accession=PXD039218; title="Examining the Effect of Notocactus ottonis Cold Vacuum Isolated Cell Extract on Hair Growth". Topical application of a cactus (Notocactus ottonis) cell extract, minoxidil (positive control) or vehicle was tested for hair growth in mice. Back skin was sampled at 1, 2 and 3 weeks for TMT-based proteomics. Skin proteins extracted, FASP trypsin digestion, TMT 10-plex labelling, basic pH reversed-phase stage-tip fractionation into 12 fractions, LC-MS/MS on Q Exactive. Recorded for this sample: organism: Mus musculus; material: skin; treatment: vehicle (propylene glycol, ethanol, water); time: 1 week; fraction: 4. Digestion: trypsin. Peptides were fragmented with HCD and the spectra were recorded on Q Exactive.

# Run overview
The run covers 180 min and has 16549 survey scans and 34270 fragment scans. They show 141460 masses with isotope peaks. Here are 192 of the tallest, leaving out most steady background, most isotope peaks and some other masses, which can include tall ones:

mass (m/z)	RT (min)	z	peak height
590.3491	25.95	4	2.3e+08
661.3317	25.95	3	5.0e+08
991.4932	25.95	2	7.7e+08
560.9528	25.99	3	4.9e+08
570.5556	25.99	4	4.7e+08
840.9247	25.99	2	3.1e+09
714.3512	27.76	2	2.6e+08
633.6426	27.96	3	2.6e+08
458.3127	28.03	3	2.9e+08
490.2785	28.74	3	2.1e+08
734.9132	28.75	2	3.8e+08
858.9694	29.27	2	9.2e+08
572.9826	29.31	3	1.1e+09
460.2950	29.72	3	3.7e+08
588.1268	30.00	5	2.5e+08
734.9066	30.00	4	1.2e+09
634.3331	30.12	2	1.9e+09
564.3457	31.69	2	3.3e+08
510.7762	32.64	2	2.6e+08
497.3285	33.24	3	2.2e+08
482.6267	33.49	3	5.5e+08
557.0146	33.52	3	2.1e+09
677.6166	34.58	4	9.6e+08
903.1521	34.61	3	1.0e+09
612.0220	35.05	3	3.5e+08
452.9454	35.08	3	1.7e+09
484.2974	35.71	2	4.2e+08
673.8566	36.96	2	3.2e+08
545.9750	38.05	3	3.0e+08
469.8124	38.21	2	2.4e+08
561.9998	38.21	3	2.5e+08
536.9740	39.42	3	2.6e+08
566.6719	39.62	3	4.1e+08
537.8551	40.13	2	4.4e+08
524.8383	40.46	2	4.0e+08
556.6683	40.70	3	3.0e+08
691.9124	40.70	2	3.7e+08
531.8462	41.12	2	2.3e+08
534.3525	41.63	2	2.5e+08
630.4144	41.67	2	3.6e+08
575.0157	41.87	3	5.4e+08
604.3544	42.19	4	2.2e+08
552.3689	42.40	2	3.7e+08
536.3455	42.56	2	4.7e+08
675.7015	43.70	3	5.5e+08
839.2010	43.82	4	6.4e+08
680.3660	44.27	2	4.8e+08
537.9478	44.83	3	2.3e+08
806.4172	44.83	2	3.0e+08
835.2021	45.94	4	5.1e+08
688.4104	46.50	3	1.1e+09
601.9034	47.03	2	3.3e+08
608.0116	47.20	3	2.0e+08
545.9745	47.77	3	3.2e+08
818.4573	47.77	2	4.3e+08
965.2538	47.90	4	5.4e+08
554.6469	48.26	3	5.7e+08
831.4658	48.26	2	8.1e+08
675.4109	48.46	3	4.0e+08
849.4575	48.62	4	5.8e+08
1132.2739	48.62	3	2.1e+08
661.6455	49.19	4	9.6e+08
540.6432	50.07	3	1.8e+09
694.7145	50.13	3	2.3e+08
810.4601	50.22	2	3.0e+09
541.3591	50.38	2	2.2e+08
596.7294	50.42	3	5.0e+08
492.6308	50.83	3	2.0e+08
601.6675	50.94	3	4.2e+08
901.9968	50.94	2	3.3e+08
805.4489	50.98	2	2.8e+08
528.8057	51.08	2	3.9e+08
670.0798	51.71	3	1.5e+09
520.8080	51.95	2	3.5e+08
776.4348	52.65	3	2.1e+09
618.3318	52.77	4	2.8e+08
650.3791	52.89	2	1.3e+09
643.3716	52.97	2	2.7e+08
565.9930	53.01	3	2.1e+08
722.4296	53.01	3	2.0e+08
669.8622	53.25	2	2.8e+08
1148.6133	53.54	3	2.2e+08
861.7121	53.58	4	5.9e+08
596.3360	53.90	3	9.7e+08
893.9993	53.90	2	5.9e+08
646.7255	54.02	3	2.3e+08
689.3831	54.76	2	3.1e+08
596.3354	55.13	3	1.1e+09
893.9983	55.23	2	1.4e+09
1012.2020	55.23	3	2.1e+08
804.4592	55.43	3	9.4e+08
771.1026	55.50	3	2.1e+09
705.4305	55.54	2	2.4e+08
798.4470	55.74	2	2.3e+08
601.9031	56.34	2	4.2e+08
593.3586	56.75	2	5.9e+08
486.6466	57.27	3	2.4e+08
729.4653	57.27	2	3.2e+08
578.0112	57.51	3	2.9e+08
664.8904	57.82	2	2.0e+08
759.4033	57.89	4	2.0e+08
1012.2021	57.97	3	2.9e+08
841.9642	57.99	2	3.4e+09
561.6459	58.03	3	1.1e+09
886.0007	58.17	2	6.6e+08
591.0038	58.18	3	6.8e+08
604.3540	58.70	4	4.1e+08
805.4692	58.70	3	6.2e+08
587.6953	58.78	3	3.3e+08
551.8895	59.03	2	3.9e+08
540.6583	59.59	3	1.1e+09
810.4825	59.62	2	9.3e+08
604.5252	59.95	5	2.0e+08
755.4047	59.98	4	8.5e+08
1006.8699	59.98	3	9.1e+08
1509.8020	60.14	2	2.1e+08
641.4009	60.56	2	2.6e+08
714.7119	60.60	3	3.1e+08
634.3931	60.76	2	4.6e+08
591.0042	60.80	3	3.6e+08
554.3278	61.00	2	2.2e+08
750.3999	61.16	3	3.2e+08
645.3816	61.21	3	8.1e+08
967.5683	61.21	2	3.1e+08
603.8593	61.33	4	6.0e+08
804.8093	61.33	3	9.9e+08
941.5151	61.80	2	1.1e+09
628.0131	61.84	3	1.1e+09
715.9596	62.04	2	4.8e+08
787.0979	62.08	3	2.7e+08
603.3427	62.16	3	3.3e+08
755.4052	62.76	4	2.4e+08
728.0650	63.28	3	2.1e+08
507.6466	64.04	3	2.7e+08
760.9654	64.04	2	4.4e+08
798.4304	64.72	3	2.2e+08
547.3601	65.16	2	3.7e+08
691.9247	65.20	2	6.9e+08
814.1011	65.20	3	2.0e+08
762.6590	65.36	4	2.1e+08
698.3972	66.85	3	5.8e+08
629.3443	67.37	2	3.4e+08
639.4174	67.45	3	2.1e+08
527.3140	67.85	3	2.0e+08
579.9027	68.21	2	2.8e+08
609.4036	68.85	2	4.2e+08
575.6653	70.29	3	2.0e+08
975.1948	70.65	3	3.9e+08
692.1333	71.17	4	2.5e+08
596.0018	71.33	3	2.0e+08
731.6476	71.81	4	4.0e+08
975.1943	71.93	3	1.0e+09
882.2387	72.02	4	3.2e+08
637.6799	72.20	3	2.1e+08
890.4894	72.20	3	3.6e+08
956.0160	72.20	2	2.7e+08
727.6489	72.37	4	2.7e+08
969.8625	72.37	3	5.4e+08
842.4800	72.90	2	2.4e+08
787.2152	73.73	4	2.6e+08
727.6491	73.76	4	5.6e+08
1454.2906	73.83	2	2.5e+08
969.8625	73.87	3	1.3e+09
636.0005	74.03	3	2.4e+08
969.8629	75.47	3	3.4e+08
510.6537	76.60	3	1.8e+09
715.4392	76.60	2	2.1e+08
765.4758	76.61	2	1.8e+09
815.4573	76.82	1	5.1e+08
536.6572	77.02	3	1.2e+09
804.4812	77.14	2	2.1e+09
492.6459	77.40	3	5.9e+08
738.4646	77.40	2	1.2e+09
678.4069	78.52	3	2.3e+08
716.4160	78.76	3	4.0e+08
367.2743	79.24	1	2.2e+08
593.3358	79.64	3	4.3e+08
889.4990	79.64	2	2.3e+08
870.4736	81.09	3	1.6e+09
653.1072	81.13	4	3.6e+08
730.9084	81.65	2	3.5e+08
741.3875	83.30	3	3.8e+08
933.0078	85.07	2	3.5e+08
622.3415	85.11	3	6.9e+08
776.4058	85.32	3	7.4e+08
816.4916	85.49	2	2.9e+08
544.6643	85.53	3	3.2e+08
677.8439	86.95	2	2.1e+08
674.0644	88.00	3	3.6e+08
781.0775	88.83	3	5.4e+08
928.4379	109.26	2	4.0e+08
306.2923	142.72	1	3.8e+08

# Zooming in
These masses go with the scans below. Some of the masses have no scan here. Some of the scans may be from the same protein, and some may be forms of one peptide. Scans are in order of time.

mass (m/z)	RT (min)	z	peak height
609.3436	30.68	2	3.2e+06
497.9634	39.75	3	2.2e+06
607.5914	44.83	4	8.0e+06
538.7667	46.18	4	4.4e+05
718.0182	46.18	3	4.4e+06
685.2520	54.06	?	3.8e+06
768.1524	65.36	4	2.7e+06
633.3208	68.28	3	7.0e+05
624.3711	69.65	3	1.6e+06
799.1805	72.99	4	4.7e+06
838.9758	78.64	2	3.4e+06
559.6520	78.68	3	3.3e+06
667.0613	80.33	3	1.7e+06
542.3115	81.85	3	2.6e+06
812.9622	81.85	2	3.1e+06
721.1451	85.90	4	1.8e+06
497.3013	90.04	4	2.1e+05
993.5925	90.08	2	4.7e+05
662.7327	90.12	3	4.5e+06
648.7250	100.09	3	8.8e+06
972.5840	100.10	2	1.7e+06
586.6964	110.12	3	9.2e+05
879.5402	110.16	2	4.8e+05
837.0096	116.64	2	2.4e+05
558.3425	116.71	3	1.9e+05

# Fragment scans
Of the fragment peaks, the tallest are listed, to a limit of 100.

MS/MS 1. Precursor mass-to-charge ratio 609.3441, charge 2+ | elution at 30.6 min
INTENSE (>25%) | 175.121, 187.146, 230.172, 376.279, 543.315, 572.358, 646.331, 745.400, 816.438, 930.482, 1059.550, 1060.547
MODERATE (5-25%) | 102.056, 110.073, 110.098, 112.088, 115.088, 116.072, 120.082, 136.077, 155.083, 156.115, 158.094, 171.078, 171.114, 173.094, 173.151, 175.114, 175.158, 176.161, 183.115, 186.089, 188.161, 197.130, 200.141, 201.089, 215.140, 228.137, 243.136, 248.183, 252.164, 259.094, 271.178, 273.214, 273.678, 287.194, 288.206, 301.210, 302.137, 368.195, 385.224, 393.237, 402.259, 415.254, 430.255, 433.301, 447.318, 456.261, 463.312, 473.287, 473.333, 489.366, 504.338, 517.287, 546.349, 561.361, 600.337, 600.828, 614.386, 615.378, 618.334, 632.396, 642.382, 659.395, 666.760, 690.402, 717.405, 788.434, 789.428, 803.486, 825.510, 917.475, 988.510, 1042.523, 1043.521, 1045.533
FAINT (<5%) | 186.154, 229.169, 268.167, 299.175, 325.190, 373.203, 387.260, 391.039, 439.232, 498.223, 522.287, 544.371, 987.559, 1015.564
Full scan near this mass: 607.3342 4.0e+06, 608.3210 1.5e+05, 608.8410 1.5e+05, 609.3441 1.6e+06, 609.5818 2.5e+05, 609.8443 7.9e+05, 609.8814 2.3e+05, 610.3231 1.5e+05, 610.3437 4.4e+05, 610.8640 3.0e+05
Suggested sequence: [TMT6plex]-AESEVANLR
P(correct): 0.99
What each peak is: 102.056 = Imm-E; 112.088 = Imm-R-NH3; 158.094 = y1-NH3+; 175.121 = y1+; 230.172 = cleaved tag; 271.178 = y2-NH3+; 273.214 = a1+; 288.206 = y2+; 299.175 = ANL internal; 301.210 = b1+; 385.224 = y3-NH3+; 402.259 = a2+; 430.255 = b2+; 456.261 = y4-NH3+; 473.287 = y4+; 517.287 = b3+; 572.358 = y5+; 600.337 = parent-H2O++; 600.828 = parent-NH3++; 618.334 = a4+; 646.331 = b4+; 717.405 = a5+; 745.400 = b5+; 788.434 = y7+; 816.438 = b6+; 917.475 = y8+; 930.482 = b7+

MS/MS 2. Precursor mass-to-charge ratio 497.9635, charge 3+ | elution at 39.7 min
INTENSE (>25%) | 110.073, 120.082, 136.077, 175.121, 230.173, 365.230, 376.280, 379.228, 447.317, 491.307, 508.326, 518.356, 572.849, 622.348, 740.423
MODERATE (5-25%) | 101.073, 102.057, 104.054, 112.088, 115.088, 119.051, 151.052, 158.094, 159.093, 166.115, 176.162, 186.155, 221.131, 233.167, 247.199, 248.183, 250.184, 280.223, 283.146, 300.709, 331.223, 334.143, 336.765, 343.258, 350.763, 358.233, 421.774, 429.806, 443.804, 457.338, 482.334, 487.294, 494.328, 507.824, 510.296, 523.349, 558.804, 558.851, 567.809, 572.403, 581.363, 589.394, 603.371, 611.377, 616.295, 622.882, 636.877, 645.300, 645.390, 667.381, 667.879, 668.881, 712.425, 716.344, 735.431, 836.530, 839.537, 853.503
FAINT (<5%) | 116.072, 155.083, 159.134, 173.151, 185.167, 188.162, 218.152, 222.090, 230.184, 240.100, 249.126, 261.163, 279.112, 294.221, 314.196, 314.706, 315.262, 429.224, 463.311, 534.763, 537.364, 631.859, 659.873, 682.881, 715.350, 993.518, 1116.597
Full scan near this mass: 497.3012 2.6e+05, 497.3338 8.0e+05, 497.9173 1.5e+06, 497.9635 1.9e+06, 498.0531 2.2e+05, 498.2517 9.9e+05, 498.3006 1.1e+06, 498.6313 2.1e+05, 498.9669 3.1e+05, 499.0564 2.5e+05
Suggested sequence: [TMT6plex]-LREEIMDK[TMT6plex]
P(correct): 0.99
What each peak is: 102.057 = Imm-E; 104.054 = Imm-M; 112.088 = Imm-R-NH3; 230.173 = cleaved tag; 250.184 = b2++; 314.706 = b3++; 315.262 = a1+; 343.258 = b1+; 376.280 = y1+; 379.228 = b4++; 482.334 = b2-NH3+; 491.307 = y2+; 558.804 = b7++; 611.377 = b3-NH3+; 622.348 = y3+; 735.431 = y4+; 740.423 = b4-NH3+; 853.503 = b5-NH3+; 993.518 = y6+; 1116.597 = b7+

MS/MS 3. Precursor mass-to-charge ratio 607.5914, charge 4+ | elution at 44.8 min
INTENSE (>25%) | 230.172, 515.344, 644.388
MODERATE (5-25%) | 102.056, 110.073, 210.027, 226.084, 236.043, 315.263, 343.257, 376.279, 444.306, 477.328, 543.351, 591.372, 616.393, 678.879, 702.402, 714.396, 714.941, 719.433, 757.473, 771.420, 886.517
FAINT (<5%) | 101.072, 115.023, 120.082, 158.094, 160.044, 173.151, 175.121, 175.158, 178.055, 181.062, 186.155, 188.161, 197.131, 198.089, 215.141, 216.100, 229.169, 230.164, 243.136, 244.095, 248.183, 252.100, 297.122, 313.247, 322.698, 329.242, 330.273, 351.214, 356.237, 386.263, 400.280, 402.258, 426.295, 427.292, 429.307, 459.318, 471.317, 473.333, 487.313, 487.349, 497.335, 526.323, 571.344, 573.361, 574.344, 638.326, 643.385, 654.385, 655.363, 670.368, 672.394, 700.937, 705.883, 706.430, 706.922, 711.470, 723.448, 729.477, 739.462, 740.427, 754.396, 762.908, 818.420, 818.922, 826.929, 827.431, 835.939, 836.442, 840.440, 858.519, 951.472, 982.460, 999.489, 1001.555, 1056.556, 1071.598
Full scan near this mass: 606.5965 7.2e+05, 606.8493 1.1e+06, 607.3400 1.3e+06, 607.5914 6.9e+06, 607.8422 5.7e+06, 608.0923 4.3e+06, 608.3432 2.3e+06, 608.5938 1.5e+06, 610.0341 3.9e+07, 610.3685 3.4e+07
Suggested sequence: [TMT6plex]-AQEDEVLQLREELEALRR as its M+1 isotope
P(correct): 0.45
Competing matches: other 0.55
What each peak is: 101.072 = Imm-Q; 102.056 = Imm-E; 158.094 = y1-NH3+; 175.121 = y1+; 230.172 = cleaved tag; 322.698 = y5++; 426.295 = y3-H2O+; 444.306 = y3+; 497.335 = y4-H2O+; 515.344 = y4+; 644.388 = y5+; 739.462 = y6-H2O+; 757.473 = y6+; 826.929 = b12-NH3++; 827.431 = b12-NH3++ iso1; 886.517 = y7+

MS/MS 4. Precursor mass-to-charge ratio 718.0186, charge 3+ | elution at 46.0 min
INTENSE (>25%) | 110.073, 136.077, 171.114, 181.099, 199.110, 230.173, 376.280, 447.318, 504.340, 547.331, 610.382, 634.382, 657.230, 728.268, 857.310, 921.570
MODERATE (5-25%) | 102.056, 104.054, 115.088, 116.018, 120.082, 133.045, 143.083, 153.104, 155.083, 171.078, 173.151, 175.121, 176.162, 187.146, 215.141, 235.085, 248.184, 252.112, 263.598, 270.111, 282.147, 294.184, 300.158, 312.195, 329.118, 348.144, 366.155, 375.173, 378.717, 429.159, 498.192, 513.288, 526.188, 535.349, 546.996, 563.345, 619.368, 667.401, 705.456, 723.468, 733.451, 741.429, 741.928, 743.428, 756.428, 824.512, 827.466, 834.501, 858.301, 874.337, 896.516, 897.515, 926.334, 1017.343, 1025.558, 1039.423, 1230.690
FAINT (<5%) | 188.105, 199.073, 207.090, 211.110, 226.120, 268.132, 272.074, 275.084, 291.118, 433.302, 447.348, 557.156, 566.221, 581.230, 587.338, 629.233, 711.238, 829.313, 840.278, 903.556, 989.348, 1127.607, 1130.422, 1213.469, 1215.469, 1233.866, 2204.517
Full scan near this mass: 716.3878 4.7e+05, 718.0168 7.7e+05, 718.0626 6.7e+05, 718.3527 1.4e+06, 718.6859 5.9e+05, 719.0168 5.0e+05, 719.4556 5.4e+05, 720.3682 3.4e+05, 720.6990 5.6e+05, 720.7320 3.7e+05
Suggested sequence: HNNC[Carbamidomethyl]MAEC[Carbamidomethyl]LTPTIYAK[TMT6plex]
P(correct): 0.99
What each peak is: 102.056 = Imm-E; 104.054 = Imm-M; 110.073 = Imm-H; 133.045 = Imm-C(cam); 136.077 = Imm-Y; 171.114 = TP-CO internal; 181.099 = TP-H2O internal; 187.146 = LT-CO internal; 199.110 = TP internal; 215.141 = LT internal; 230.173 = cleaved tag; 235.085 = b2-NH3+; 252.112 = b2+; 263.598 = b4++; 275.084 = NC[Carbamidomethyl] internal; 282.147 = TPT-H2O internal; 294.184 = LTP-H2O internal; 300.158 = TPT internal; 312.195 = LTP internal; 329.118 = b5++; 348.144 = b3-H2O+; 366.155 = b3+; 375.173 = C[Carbamidomethyl]LT internal; 376.280 = y1+; 429.159 = b7++; 447.318 = y2+; 498.192 = a4+; 526.188 = b4+; 610.382 = y3+; 629.233 = a5+; 657.230 = b5+; 705.456 = y4-H2O+; 711.238 = b6-NH3+; 723.468 = y4+; 728.268 = b6+; 824.512 = y5+; 829.313 = a7+; 840.278 = b7-NH3+; 857.310 = b7+; 903.556 = y6-H2O+; 921.570 = y6+; 989.348 = a8+; 1017.343 = b8+; 1130.422 = b9+; 1213.469 = b10-H2O+

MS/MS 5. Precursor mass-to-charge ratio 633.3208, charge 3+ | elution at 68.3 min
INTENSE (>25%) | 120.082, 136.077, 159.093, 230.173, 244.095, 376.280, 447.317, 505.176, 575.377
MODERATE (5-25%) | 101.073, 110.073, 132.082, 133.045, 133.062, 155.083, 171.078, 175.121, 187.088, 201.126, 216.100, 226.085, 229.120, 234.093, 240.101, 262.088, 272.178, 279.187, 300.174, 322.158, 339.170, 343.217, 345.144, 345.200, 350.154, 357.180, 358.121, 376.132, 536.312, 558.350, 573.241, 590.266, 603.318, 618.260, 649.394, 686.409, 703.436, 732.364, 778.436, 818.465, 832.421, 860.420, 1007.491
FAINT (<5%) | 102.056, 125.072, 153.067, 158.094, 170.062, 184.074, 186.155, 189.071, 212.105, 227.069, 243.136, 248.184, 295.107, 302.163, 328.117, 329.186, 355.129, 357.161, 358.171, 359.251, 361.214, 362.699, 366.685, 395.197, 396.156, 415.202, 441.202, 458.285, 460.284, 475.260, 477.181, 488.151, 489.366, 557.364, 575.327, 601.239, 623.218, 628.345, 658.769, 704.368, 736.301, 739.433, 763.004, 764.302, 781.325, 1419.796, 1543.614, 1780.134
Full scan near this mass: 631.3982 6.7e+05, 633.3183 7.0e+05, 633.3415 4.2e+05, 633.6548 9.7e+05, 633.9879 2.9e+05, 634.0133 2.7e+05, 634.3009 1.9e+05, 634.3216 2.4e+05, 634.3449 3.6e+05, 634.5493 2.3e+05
Suggested sequence: C[Carbamidomethyl]TNELYWLDQQAK[TMT6plex]
P(correct): 0.99
What each peak is: 101.073 = Imm-Q; 102.056 = Imm-E; 133.045 = a1+; 136.077 = Imm-Y; 159.093 = Imm-W; 201.126 = LD-CO internal; 216.100 = TN internal; 226.085 = NE-H2O internal; 229.120 = LD internal; 230.173 = cleaved tag; 234.093 = a2+; 243.136 = EL internal; 244.095 = NE internal; 262.088 = b2+; 272.178 = WL-CO internal; 300.174 = WL internal; 322.158 = YW-CO internal; 339.170 = NEL-H2O internal; 345.144 = TNE internal; 350.154 = YW internal; 357.180 = NEL internal; 358.121 = b3-H2O+; 359.251 = y1-NH3+; 376.132 = b3+; 376.280 = y1+; 415.202 = WLD internal; 447.317 = y2+; 477.181 = a4+; 488.151 = b4-NH3+; 505.176 = b4+; 557.364 = y3-H2O+; 558.350 = y3-NH3+; 575.377 = y3+; 590.266 = a5+; 601.239 = b5-NH3+; 618.260 = b5+; 686.409 = y4-NH3+; 703.436 = y4+; 764.302 = b6-NH3+; 781.325 = b6+; 818.465 = y5+

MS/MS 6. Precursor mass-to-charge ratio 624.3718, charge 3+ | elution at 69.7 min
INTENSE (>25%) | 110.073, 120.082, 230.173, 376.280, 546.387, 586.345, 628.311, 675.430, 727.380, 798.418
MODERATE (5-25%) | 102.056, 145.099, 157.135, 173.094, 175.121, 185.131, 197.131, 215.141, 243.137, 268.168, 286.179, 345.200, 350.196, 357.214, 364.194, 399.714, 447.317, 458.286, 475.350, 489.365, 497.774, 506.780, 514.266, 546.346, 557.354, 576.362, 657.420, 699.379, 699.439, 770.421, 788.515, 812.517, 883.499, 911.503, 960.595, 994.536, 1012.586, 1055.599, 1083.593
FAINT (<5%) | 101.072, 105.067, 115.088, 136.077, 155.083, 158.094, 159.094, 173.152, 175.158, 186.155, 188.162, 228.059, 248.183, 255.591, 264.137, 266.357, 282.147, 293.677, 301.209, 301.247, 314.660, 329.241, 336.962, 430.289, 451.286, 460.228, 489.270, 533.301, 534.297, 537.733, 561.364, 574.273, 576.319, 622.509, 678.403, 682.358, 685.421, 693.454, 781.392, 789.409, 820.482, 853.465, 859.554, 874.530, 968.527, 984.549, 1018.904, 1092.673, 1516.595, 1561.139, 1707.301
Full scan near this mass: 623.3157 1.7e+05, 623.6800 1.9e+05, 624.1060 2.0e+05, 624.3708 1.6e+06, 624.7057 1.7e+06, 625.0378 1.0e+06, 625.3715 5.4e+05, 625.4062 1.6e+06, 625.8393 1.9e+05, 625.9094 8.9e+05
Suggested sequence: REVENVAITALEGLK[TMT6plex]
P(correct): 0.99
What each peak is: 102.056 = Imm-E; 145.099 = TA-CO internal; 155.083 = TA-H2O internal; 157.135 = AI-CO internal; 173.094 = TA internal; 185.131 = AI internal; 197.131 = IT-H2O internal; 215.141 = IT internal; 230.173 = cleaved tag; 243.137 = LE internal; 268.168 = AIT-H2O internal; 286.179 = AIT internal; 314.660 = b5++; 357.214 = AITA internal; 364.194 = b6++; 376.280 = y1+; 399.714 = b7++; 489.365 = y2+; 497.774 = b9-H2O++; 506.780 = b9++; 514.266 = b4+; 546.387 = y3+; 628.311 = b5+; 657.420 = y4-H2O+; 675.430 = y4+; 727.380 = b6+; 770.421 = a7+; 781.392 = b7-NH3+; 788.515 = y5+; 798.418 = b7+; 859.554 = y6+; 911.503 = b8+; 960.595 = y7+; 994.536 = b9-H2O+; 1055.599 = a10+; 1083.593 = b10+

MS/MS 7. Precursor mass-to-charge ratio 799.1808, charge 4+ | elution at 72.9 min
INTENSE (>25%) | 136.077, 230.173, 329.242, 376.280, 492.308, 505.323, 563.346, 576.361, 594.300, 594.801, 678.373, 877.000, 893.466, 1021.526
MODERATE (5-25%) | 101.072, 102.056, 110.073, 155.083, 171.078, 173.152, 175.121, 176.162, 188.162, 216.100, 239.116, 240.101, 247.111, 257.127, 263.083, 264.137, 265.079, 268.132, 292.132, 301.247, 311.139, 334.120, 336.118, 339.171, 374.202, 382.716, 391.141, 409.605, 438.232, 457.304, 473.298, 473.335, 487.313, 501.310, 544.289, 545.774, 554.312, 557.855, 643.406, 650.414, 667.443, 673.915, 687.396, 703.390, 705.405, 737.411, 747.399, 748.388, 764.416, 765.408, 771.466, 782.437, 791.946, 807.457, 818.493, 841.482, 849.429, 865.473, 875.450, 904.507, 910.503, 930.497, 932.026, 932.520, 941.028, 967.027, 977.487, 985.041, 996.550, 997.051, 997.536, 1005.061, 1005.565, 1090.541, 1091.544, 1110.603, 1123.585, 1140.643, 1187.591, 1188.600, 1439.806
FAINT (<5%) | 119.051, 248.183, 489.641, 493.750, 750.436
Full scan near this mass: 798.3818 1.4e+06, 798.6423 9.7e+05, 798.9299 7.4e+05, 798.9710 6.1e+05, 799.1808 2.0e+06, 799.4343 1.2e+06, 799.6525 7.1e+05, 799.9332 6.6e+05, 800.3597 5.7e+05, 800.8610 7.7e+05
Suggested sequence: [TMT6plex]-VYADSQQYQQAVK[TMT6plex]DYELEAEK[TMT6plex] as its M+1 isotope
P(correct): 0.98
What each peak is: 101.072 = Imm-Q; 102.056 = Imm-E; 136.077 = Imm-Y; 216.100 = SQ internal; 230.173 = cleaved tag; 257.127 = QQ internal; 264.137 = QY-CO internal; 292.132 = QY internal; 301.247 = a1+; 329.242 = b1+; 376.280 = y1+; 473.298 = K[TMT6plex]D internal; 487.313 = y2-H2O+; 492.308 = b2+; 505.323 = y2+; 563.346 = b3+; 576.361 = y3+; 643.406 = AVK[TMT6plex]D internal; 678.373 = b4+; 687.396 = y4-H2O+; 705.405 = y4+; 737.411 = a5+; 747.399 = b5-H2O+; 765.408 = b5+; 791.946 = y9++; 818.493 = y5+; 841.482 = y10++; 865.473 = a6+; 875.450 = b6-H2O+; 877.000 = y11++; 893.466 = b6+; 932.026 = y12-H2O++; 932.520 = y12-NH3++; 941.028 = y12++; 996.550 = y13-NH3++; 997.051 = y13-NH3++ iso1; 1005.061 = y13++; 1005.565 = y13++ iso1; 1021.526 = b7+; 1110.603 = y7+; 1123.585 = b15++

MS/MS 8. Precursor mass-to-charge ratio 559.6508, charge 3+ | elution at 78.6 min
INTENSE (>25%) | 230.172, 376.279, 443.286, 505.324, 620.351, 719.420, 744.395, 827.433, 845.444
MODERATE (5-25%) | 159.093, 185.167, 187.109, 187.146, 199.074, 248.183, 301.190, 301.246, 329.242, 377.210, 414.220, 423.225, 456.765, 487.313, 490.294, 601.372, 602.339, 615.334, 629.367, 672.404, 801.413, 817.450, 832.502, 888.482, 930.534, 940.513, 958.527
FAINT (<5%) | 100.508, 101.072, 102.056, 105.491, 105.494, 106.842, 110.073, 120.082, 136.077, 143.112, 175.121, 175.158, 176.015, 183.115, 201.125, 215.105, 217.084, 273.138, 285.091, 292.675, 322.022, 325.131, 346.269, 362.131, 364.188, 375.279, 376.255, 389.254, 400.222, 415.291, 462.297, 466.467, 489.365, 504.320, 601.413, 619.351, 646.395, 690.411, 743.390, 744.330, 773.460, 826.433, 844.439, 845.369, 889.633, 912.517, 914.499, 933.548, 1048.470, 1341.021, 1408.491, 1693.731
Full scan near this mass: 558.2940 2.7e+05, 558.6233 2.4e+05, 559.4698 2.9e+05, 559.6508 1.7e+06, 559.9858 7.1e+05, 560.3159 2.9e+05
Suggested sequence: [TMT6plex]-VNWDTLVDEK[TMT6plex]
P(correct): 0.99
What each peak is: 102.056 = Imm-E; 159.093 = Imm-W; 187.109 = VD-CO internal; 199.074 = DT-H2O internal; 215.105 = VD internal; 217.084 = DT internal; 230.172 = cleaved tag; 301.246 = a1+; 329.242 = b1+; 376.279 = y1+; 415.291 = a2+; 443.286 = b2+; 487.313 = y2-H2O+; 505.324 = y2+; 601.372 = a3+; 602.339 = y3-H2O+; 620.351 = y3+; 629.367 = b3+; 719.420 = y4+; 744.395 = b4+; 817.450 = a5+; 827.433 = b5-H2O+; 832.502 = y5+; 845.444 = b5+; 930.534 = a6+; 933.548 = y6+; 940.513 = b6-H2O+; 958.527 = b6+

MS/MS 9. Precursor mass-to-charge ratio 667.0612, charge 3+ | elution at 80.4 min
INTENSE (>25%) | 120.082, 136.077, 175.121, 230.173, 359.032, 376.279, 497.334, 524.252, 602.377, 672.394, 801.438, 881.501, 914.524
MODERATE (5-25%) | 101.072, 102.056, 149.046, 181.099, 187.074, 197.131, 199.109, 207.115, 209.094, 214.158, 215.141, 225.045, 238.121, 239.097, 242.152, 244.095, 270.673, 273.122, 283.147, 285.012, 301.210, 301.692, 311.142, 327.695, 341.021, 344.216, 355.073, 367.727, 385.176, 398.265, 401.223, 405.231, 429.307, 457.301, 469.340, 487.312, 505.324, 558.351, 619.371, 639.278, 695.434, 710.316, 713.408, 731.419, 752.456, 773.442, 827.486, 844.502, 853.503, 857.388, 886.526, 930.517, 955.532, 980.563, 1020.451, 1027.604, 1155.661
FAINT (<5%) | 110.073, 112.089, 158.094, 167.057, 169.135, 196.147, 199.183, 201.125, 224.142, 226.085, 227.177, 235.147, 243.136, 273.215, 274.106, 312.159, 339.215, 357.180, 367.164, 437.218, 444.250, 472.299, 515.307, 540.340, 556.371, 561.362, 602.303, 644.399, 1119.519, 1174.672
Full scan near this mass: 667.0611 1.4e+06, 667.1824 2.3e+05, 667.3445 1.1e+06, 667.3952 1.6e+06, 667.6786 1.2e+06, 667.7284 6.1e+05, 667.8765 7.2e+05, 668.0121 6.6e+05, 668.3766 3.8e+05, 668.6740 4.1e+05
Suggested sequence: [TMT6plex]-NITNELLQIEPEK[TMT6plex]
P(correct): 0.99
What each peak is: 101.072 = Imm-Q; 102.056 = Imm-E; 230.173 = cleaved tag; 301.692 = y3++; 344.216 = b1+; 357.180 = NEL internal; 376.279 = y1+; 429.307 = a2+; 457.301 = b2+; 487.312 = y2-H2O+; 505.324 = y2+; 540.340 = b3-H2O+; 558.351 = b3+; 602.377 = y3+; 644.399 = a4+; 672.394 = b4+; 713.408 = y4-H2O+; 731.419 = y4+; 773.442 = a5+; 801.438 = b5+; 827.486 = y5-NH3+; 844.502 = y5+; 886.526 = a6+; 914.524 = b6+; 955.532 = y6-NH3+; 1027.604 = b7+; 1155.661 = b8+
Probable second peptide in the scan: [TMT6plex]-APVPTGEVYFADSFDR (3+, m/z 667.34): 175.121 = y1+; 398.265 = b2+; 437.218 = y3+; 497.334 = b3+; 524.252 = y4+; 639.278 = y5+; 695.434 = b5+; 710.316 = y6+; 752.456 = b6+; 857.388 = y7+; 881.501 = b7+; 1020.451 = y8+; 1119.519 = y9+

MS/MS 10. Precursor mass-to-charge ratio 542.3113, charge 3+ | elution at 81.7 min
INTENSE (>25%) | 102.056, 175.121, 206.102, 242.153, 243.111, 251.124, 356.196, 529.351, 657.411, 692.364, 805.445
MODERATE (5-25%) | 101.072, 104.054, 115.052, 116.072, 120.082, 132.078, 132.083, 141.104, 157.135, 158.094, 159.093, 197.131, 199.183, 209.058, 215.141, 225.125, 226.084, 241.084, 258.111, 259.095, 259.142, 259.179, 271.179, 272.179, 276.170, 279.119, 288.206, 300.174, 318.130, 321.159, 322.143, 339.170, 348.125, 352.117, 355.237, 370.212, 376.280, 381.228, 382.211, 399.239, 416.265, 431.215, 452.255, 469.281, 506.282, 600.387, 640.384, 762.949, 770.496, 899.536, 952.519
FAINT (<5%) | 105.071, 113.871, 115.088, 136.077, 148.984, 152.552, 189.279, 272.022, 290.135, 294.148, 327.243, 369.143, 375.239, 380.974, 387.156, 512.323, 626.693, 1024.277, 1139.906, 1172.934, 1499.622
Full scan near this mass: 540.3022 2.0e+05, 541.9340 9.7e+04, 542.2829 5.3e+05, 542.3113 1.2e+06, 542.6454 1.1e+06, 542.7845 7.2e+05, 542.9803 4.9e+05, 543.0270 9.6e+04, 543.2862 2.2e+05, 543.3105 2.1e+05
Suggested sequence: NQLLQEELGALQLR
P(correct): 0.99
What each peak is: 101.072 = Imm-Q; 102.056 = Imm-E; 158.094 = y1-NH3+; 175.121 = y1+; 226.084 = b2-NH3+; 241.084 = EE-H2O internal; 242.153 = QL internal; 243.111 = b2+; 258.111 = QE internal; 259.095 = EE internal; 271.179 = y2-NH3+; 288.206 = y2+; 339.170 = b3-NH3+; 355.237 = QLL internal; 356.196 = b3+; 369.143 = QEE-H2O internal; 370.212 = GALQ internal; 387.156 = QEE internal; 399.239 = y3-NH3+; 416.265 = y3+; 452.255 = b4-NH3+; 469.281 = b4+; 506.282 = y9-NH3++; 512.323 = y4-NH3+; 529.351 = y4+; 600.387 = y5+; 640.384 = y6-NH3+; 657.411 = y6+; 770.496 = y7+; 899.536 = y8+

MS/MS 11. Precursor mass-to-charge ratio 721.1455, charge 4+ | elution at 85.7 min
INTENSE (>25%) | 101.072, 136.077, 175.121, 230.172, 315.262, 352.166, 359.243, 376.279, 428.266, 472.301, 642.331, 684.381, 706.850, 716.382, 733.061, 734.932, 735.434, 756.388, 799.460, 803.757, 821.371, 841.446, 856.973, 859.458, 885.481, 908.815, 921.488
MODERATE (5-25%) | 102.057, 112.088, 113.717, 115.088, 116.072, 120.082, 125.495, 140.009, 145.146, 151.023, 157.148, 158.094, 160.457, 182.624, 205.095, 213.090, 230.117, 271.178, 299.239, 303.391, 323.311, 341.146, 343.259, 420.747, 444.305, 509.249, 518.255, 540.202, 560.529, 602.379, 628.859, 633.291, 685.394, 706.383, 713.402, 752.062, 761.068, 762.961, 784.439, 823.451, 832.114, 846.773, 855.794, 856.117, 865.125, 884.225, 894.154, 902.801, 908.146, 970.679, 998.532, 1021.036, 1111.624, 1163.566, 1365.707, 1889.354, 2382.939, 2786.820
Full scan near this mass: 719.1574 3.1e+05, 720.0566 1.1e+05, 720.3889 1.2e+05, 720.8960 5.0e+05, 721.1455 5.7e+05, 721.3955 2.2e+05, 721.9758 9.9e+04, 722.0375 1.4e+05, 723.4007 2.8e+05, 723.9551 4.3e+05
Suggested sequence: [TMT6plex]-IEPDRAQEDEVLQLREELEALR as its M+1 isotope
P(correct): 0.99
What each peak is: 101.072 = Imm-Q; 102.057 = Imm-E; 112.088 = Imm-R-NH3; 158.094 = y1-NH3+; 175.121 = y1+; 213.090 = PD internal; 230.172 = cleaved tag; 271.178 = y2-NH3+; 315.262 = a1+; 343.259 = b1+; 359.243 = y3+; 420.747 = b5++; 444.305 = a2+; 472.301 = b2+; 628.859 = y10++; 642.331 = b9++; 684.381 = b4+; 685.394 = y11++; 706.850 = b10++; 713.402 = y6-NH3+; 716.382 = parent-H2O++++; 733.061 = y18+++; 734.932 = y12++; 735.434 = y12++ iso1; 756.388 = b11++; 799.460 = y13++; 803.757 = y20+++; 823.451 = b5-NH3+; 841.446 = b19+++; 846.773 = y21+++; 856.973 = y14++; 859.458 = y7+; 865.125 = b20+++; 902.801 = b21+++; 921.488 = y15++; 998.532 = y8-NH3+; 1021.036 = y17++; 1111.624 = y9-NH3+

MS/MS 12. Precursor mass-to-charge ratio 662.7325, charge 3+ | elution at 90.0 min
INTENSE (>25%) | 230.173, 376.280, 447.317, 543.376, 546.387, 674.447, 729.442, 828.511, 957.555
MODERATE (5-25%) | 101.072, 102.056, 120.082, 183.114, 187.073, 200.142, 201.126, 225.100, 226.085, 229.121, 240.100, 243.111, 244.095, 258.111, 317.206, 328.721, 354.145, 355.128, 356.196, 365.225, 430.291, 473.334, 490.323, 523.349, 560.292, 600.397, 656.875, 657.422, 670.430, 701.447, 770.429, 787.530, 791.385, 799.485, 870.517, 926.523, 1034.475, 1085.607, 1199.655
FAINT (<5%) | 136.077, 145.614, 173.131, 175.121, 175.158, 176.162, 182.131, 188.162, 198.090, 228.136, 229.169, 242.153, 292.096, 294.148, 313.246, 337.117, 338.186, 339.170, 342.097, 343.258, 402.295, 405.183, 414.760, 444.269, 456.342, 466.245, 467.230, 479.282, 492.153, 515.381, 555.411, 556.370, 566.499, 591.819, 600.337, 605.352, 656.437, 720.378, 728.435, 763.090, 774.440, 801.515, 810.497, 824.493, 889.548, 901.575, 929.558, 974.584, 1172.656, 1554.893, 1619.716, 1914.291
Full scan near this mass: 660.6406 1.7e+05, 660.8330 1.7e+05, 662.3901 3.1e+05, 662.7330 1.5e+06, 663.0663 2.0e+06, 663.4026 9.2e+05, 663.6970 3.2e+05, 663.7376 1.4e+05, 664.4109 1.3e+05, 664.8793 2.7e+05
Suggested sequence: [TMT6plex]-SLLGEVEQNLQVAK[TMT6plex]
P(correct): 0.99
What each peak is: 101.072 = Imm-Q; 102.056 = Imm-E; 187.073 = GE internal; 200.142 = NL-CO internal; 201.126 = EV-CO internal; 228.136 = NL internal; 229.121 = EV internal; 230.173 = cleaved tag; 240.100 = EQ-H2O internal; 242.153 = LQ internal; 243.111 = QN internal; 258.111 = EQ internal; 317.206 = b1+; 356.196 = QNL internal; 376.280 = y1+; 402.295 = a2+; 430.291 = b2+; 447.317 = y2+; 515.381 = a3+; 543.376 = b3+; 546.387 = y3+; 600.397 = b4+; 656.437 = y4-H2O+; 657.422 = y4-NH3+; 674.447 = y4+; 701.447 = a5+; 729.442 = b5+; 787.530 = y5+; 810.497 = b6-H2O+; 828.511 = b6+; 901.575 = y6+; 929.558 = a7+; 957.555 = b7+; 1085.607 = b8+; 1199.655 = b9+

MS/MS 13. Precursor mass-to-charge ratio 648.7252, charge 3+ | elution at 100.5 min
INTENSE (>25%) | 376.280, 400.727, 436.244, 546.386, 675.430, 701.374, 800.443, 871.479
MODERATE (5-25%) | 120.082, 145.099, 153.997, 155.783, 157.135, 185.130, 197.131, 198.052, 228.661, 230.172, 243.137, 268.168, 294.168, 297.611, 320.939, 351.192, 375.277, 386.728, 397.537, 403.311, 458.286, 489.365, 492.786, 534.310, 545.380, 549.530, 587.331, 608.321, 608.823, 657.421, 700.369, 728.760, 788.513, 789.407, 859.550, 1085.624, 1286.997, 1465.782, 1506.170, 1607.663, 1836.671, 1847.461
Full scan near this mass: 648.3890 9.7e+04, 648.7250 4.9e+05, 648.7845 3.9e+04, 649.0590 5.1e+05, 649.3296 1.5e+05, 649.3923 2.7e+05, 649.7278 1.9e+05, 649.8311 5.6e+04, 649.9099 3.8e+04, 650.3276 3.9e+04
Compared with scan 6, this peptide measures about 73.06 Da heavier. Recurring here: that scan's y1+, y2+, y3+, y4+, y5+ and y6+. Shifted by that mass: scan 6's b4+ to 587.331 (b3+ here), b5+ to 701.374 (b4+ here), b6+ to 800.443 (b5+ here), b7+ to 871.479 (b6+ here).
Suggested sequence: [TMT6plex]-EVENVAITALEGLK[TMT6plex]
P(correct): 0.99
What each peak is: 157.135 = AI-CO internal; 185.130 = AI internal; 230.172 = cleaved tag; 243.137 = LE internal; 376.280 = y1+; 458.286 = b2+; 489.365 = y2+; 546.386 = y3+; 587.331 = b3+; 657.421 = y4-H2O+; 675.430 = y4+; 701.374 = b4+; 788.513 = y5+; 800.443 = b5+; 859.550 = y6+; 871.479 = b6+; 1085.624 = b8+

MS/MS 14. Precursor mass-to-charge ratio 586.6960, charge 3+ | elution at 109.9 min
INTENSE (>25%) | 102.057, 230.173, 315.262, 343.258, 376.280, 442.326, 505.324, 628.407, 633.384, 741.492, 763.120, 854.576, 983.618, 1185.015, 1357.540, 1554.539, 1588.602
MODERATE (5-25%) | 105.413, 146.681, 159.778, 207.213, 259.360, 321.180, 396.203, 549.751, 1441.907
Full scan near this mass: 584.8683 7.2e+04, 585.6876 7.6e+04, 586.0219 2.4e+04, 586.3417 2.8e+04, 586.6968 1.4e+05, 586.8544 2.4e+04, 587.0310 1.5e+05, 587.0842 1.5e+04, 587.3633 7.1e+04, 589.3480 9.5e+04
Suggested sequence: [TMT6plex]-LVWLLEAAQEK[TMT6plex]
P(correct): 0.99
What each peak is: 102.057 = Imm-E; 230.173 = cleaved tag; 315.262 = a1+; 343.258 = b1+; 376.280 = y1+; 442.326 = b2+; 505.324 = y2+; 628.407 = b3+; 633.384 = y3+; 741.492 = b4+; 854.576 = b5+; 983.618 = b6+

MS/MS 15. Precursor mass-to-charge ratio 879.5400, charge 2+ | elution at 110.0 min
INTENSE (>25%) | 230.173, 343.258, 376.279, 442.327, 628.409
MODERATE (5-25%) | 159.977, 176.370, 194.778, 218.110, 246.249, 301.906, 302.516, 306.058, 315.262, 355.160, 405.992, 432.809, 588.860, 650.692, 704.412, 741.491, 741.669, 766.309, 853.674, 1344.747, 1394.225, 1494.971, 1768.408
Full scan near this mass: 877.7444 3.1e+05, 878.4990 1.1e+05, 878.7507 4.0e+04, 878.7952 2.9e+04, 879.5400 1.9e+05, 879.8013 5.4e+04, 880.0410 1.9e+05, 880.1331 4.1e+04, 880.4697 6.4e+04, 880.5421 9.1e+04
Same neutral mass as scan 14, in a different charge state and at about the same time. Shared peaks include that scan's b1+, b2+, b3+, b4+ and y1+.
Suggested sequence: [TMT6plex]-LVWLLEAAQEK[TMT6plex]
P(correct): 0.99
What each peak is: 230.173 = cleaved tag; 315.262 = a1+; 343.258 = b1+; 376.279 = y1+; 442.327 = b2+; 628.409 = b3+; 741.491 = b4+

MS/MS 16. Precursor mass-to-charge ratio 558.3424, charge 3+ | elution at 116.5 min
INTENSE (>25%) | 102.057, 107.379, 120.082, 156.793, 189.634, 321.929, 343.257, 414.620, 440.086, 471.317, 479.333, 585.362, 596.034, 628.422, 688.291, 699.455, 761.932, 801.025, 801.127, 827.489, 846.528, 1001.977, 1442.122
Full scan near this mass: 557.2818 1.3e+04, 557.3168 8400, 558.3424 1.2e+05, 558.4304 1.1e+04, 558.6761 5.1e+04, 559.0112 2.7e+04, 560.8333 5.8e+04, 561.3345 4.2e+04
Suggested sequence: [TMT6plex]-LQNLEFALNLLR
P(correct): 0.99
What each peak is: 102.057 = Imm-E; 120.082 = Imm-F; 343.257 = b1+; 471.317 = b2+; 585.362 = b3+; 628.422 = y5+; 699.455 = y6+; 827.489 = b5+; 846.528 = y7+

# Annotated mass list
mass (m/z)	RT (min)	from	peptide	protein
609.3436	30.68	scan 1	[TMT6plex]-AESEVANLR	Ppl
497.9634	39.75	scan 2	[TMT6plex]-LREEIMDK[TMT6plex]	Ppl
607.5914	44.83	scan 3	[TMT6plex]-AQEDEVLQLREELEALRR as its M+1 isotope (only a guess)	Ppl, if the peptide is right
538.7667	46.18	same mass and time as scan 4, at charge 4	HNNC[Carbamidomethyl]MAEC[Carbamidomethyl]LTPTIYAK[TMT6plex]	Ckmt2
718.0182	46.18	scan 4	HNNC[Carbamidomethyl]MAEC[Carbamidomethyl]LTPTIYAK[TMT6plex]	Ckmt2
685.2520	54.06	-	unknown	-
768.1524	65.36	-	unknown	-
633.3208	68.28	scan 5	C[Carbamidomethyl]TNELYWLDQQAK[TMT6plex]	Ppl
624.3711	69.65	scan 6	REVENVAITALEGLK[TMT6plex]	Ckmt2
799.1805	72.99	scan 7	[TMT6plex]-VYADSQQYQQAVK[TMT6plex]DYELEAEK[TMT6plex] as its M+1 isotope	Ppl
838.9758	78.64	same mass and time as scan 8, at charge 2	[TMT6plex]-VNWDTLVDEK[TMT6plex]	Ppl
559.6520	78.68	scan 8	[TMT6plex]-VNWDTLVDEK[TMT6plex]	Ppl
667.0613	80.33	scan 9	[TMT6plex]-NITNELLQIEPEK[TMT6plex]	Ppl
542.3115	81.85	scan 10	NQLLQEELGALQLR	Ppl
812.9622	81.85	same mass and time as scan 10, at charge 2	NQLLQEELGALQLR	Ppl
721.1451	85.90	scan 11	[TMT6plex]-IEPDRAQEDEVLQLREELEALR as its M+1 isotope	Ppl
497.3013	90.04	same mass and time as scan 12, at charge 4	[TMT6plex]-SLLGEVEQNLQVAK[TMT6plex]	a variant or close relative of Ppl
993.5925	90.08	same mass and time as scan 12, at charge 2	[TMT6plex]-SLLGEVEQNLQVAK[TMT6plex]	a variant or close relative of Ppl
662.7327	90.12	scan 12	[TMT6plex]-SLLGEVEQNLQVAK[TMT6plex]	a variant or close relative of Ppl
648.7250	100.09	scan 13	[TMT6plex]-EVENVAITALEGLK[TMT6plex]	Ckmt2
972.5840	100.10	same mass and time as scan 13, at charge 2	[TMT6plex]-EVENVAITALEGLK[TMT6plex]	Ckmt2
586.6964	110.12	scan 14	[TMT6plex]-LVWLLEAAQEK[TMT6plex]	Ppl
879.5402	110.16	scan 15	[TMT6plex]-LVWLLEAAQEK[TMT6plex]	Ppl
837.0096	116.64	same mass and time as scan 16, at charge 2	[TMT6plex]-LQNLEFALNLLR	Ppl
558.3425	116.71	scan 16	[TMT6plex]-LQNLEFALNLLR	Ppl

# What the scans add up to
- Scans 1, 2, 5, 7, 8, 9, 10, 11, 12, 14, 15 and 16: 11 peptides of Periplakin (Ppl, Q9R269, Mus musculus) or of its close relatives. Scan 3 may belong here too.
- Scans 4, 6 and 13: 3 peptides of Creatine kinase S-type, mitochondrial (Ckmt2, Q6P8J7, Mus musculus). These scans cover residues 60-75 and 186-200 of its 419 residues.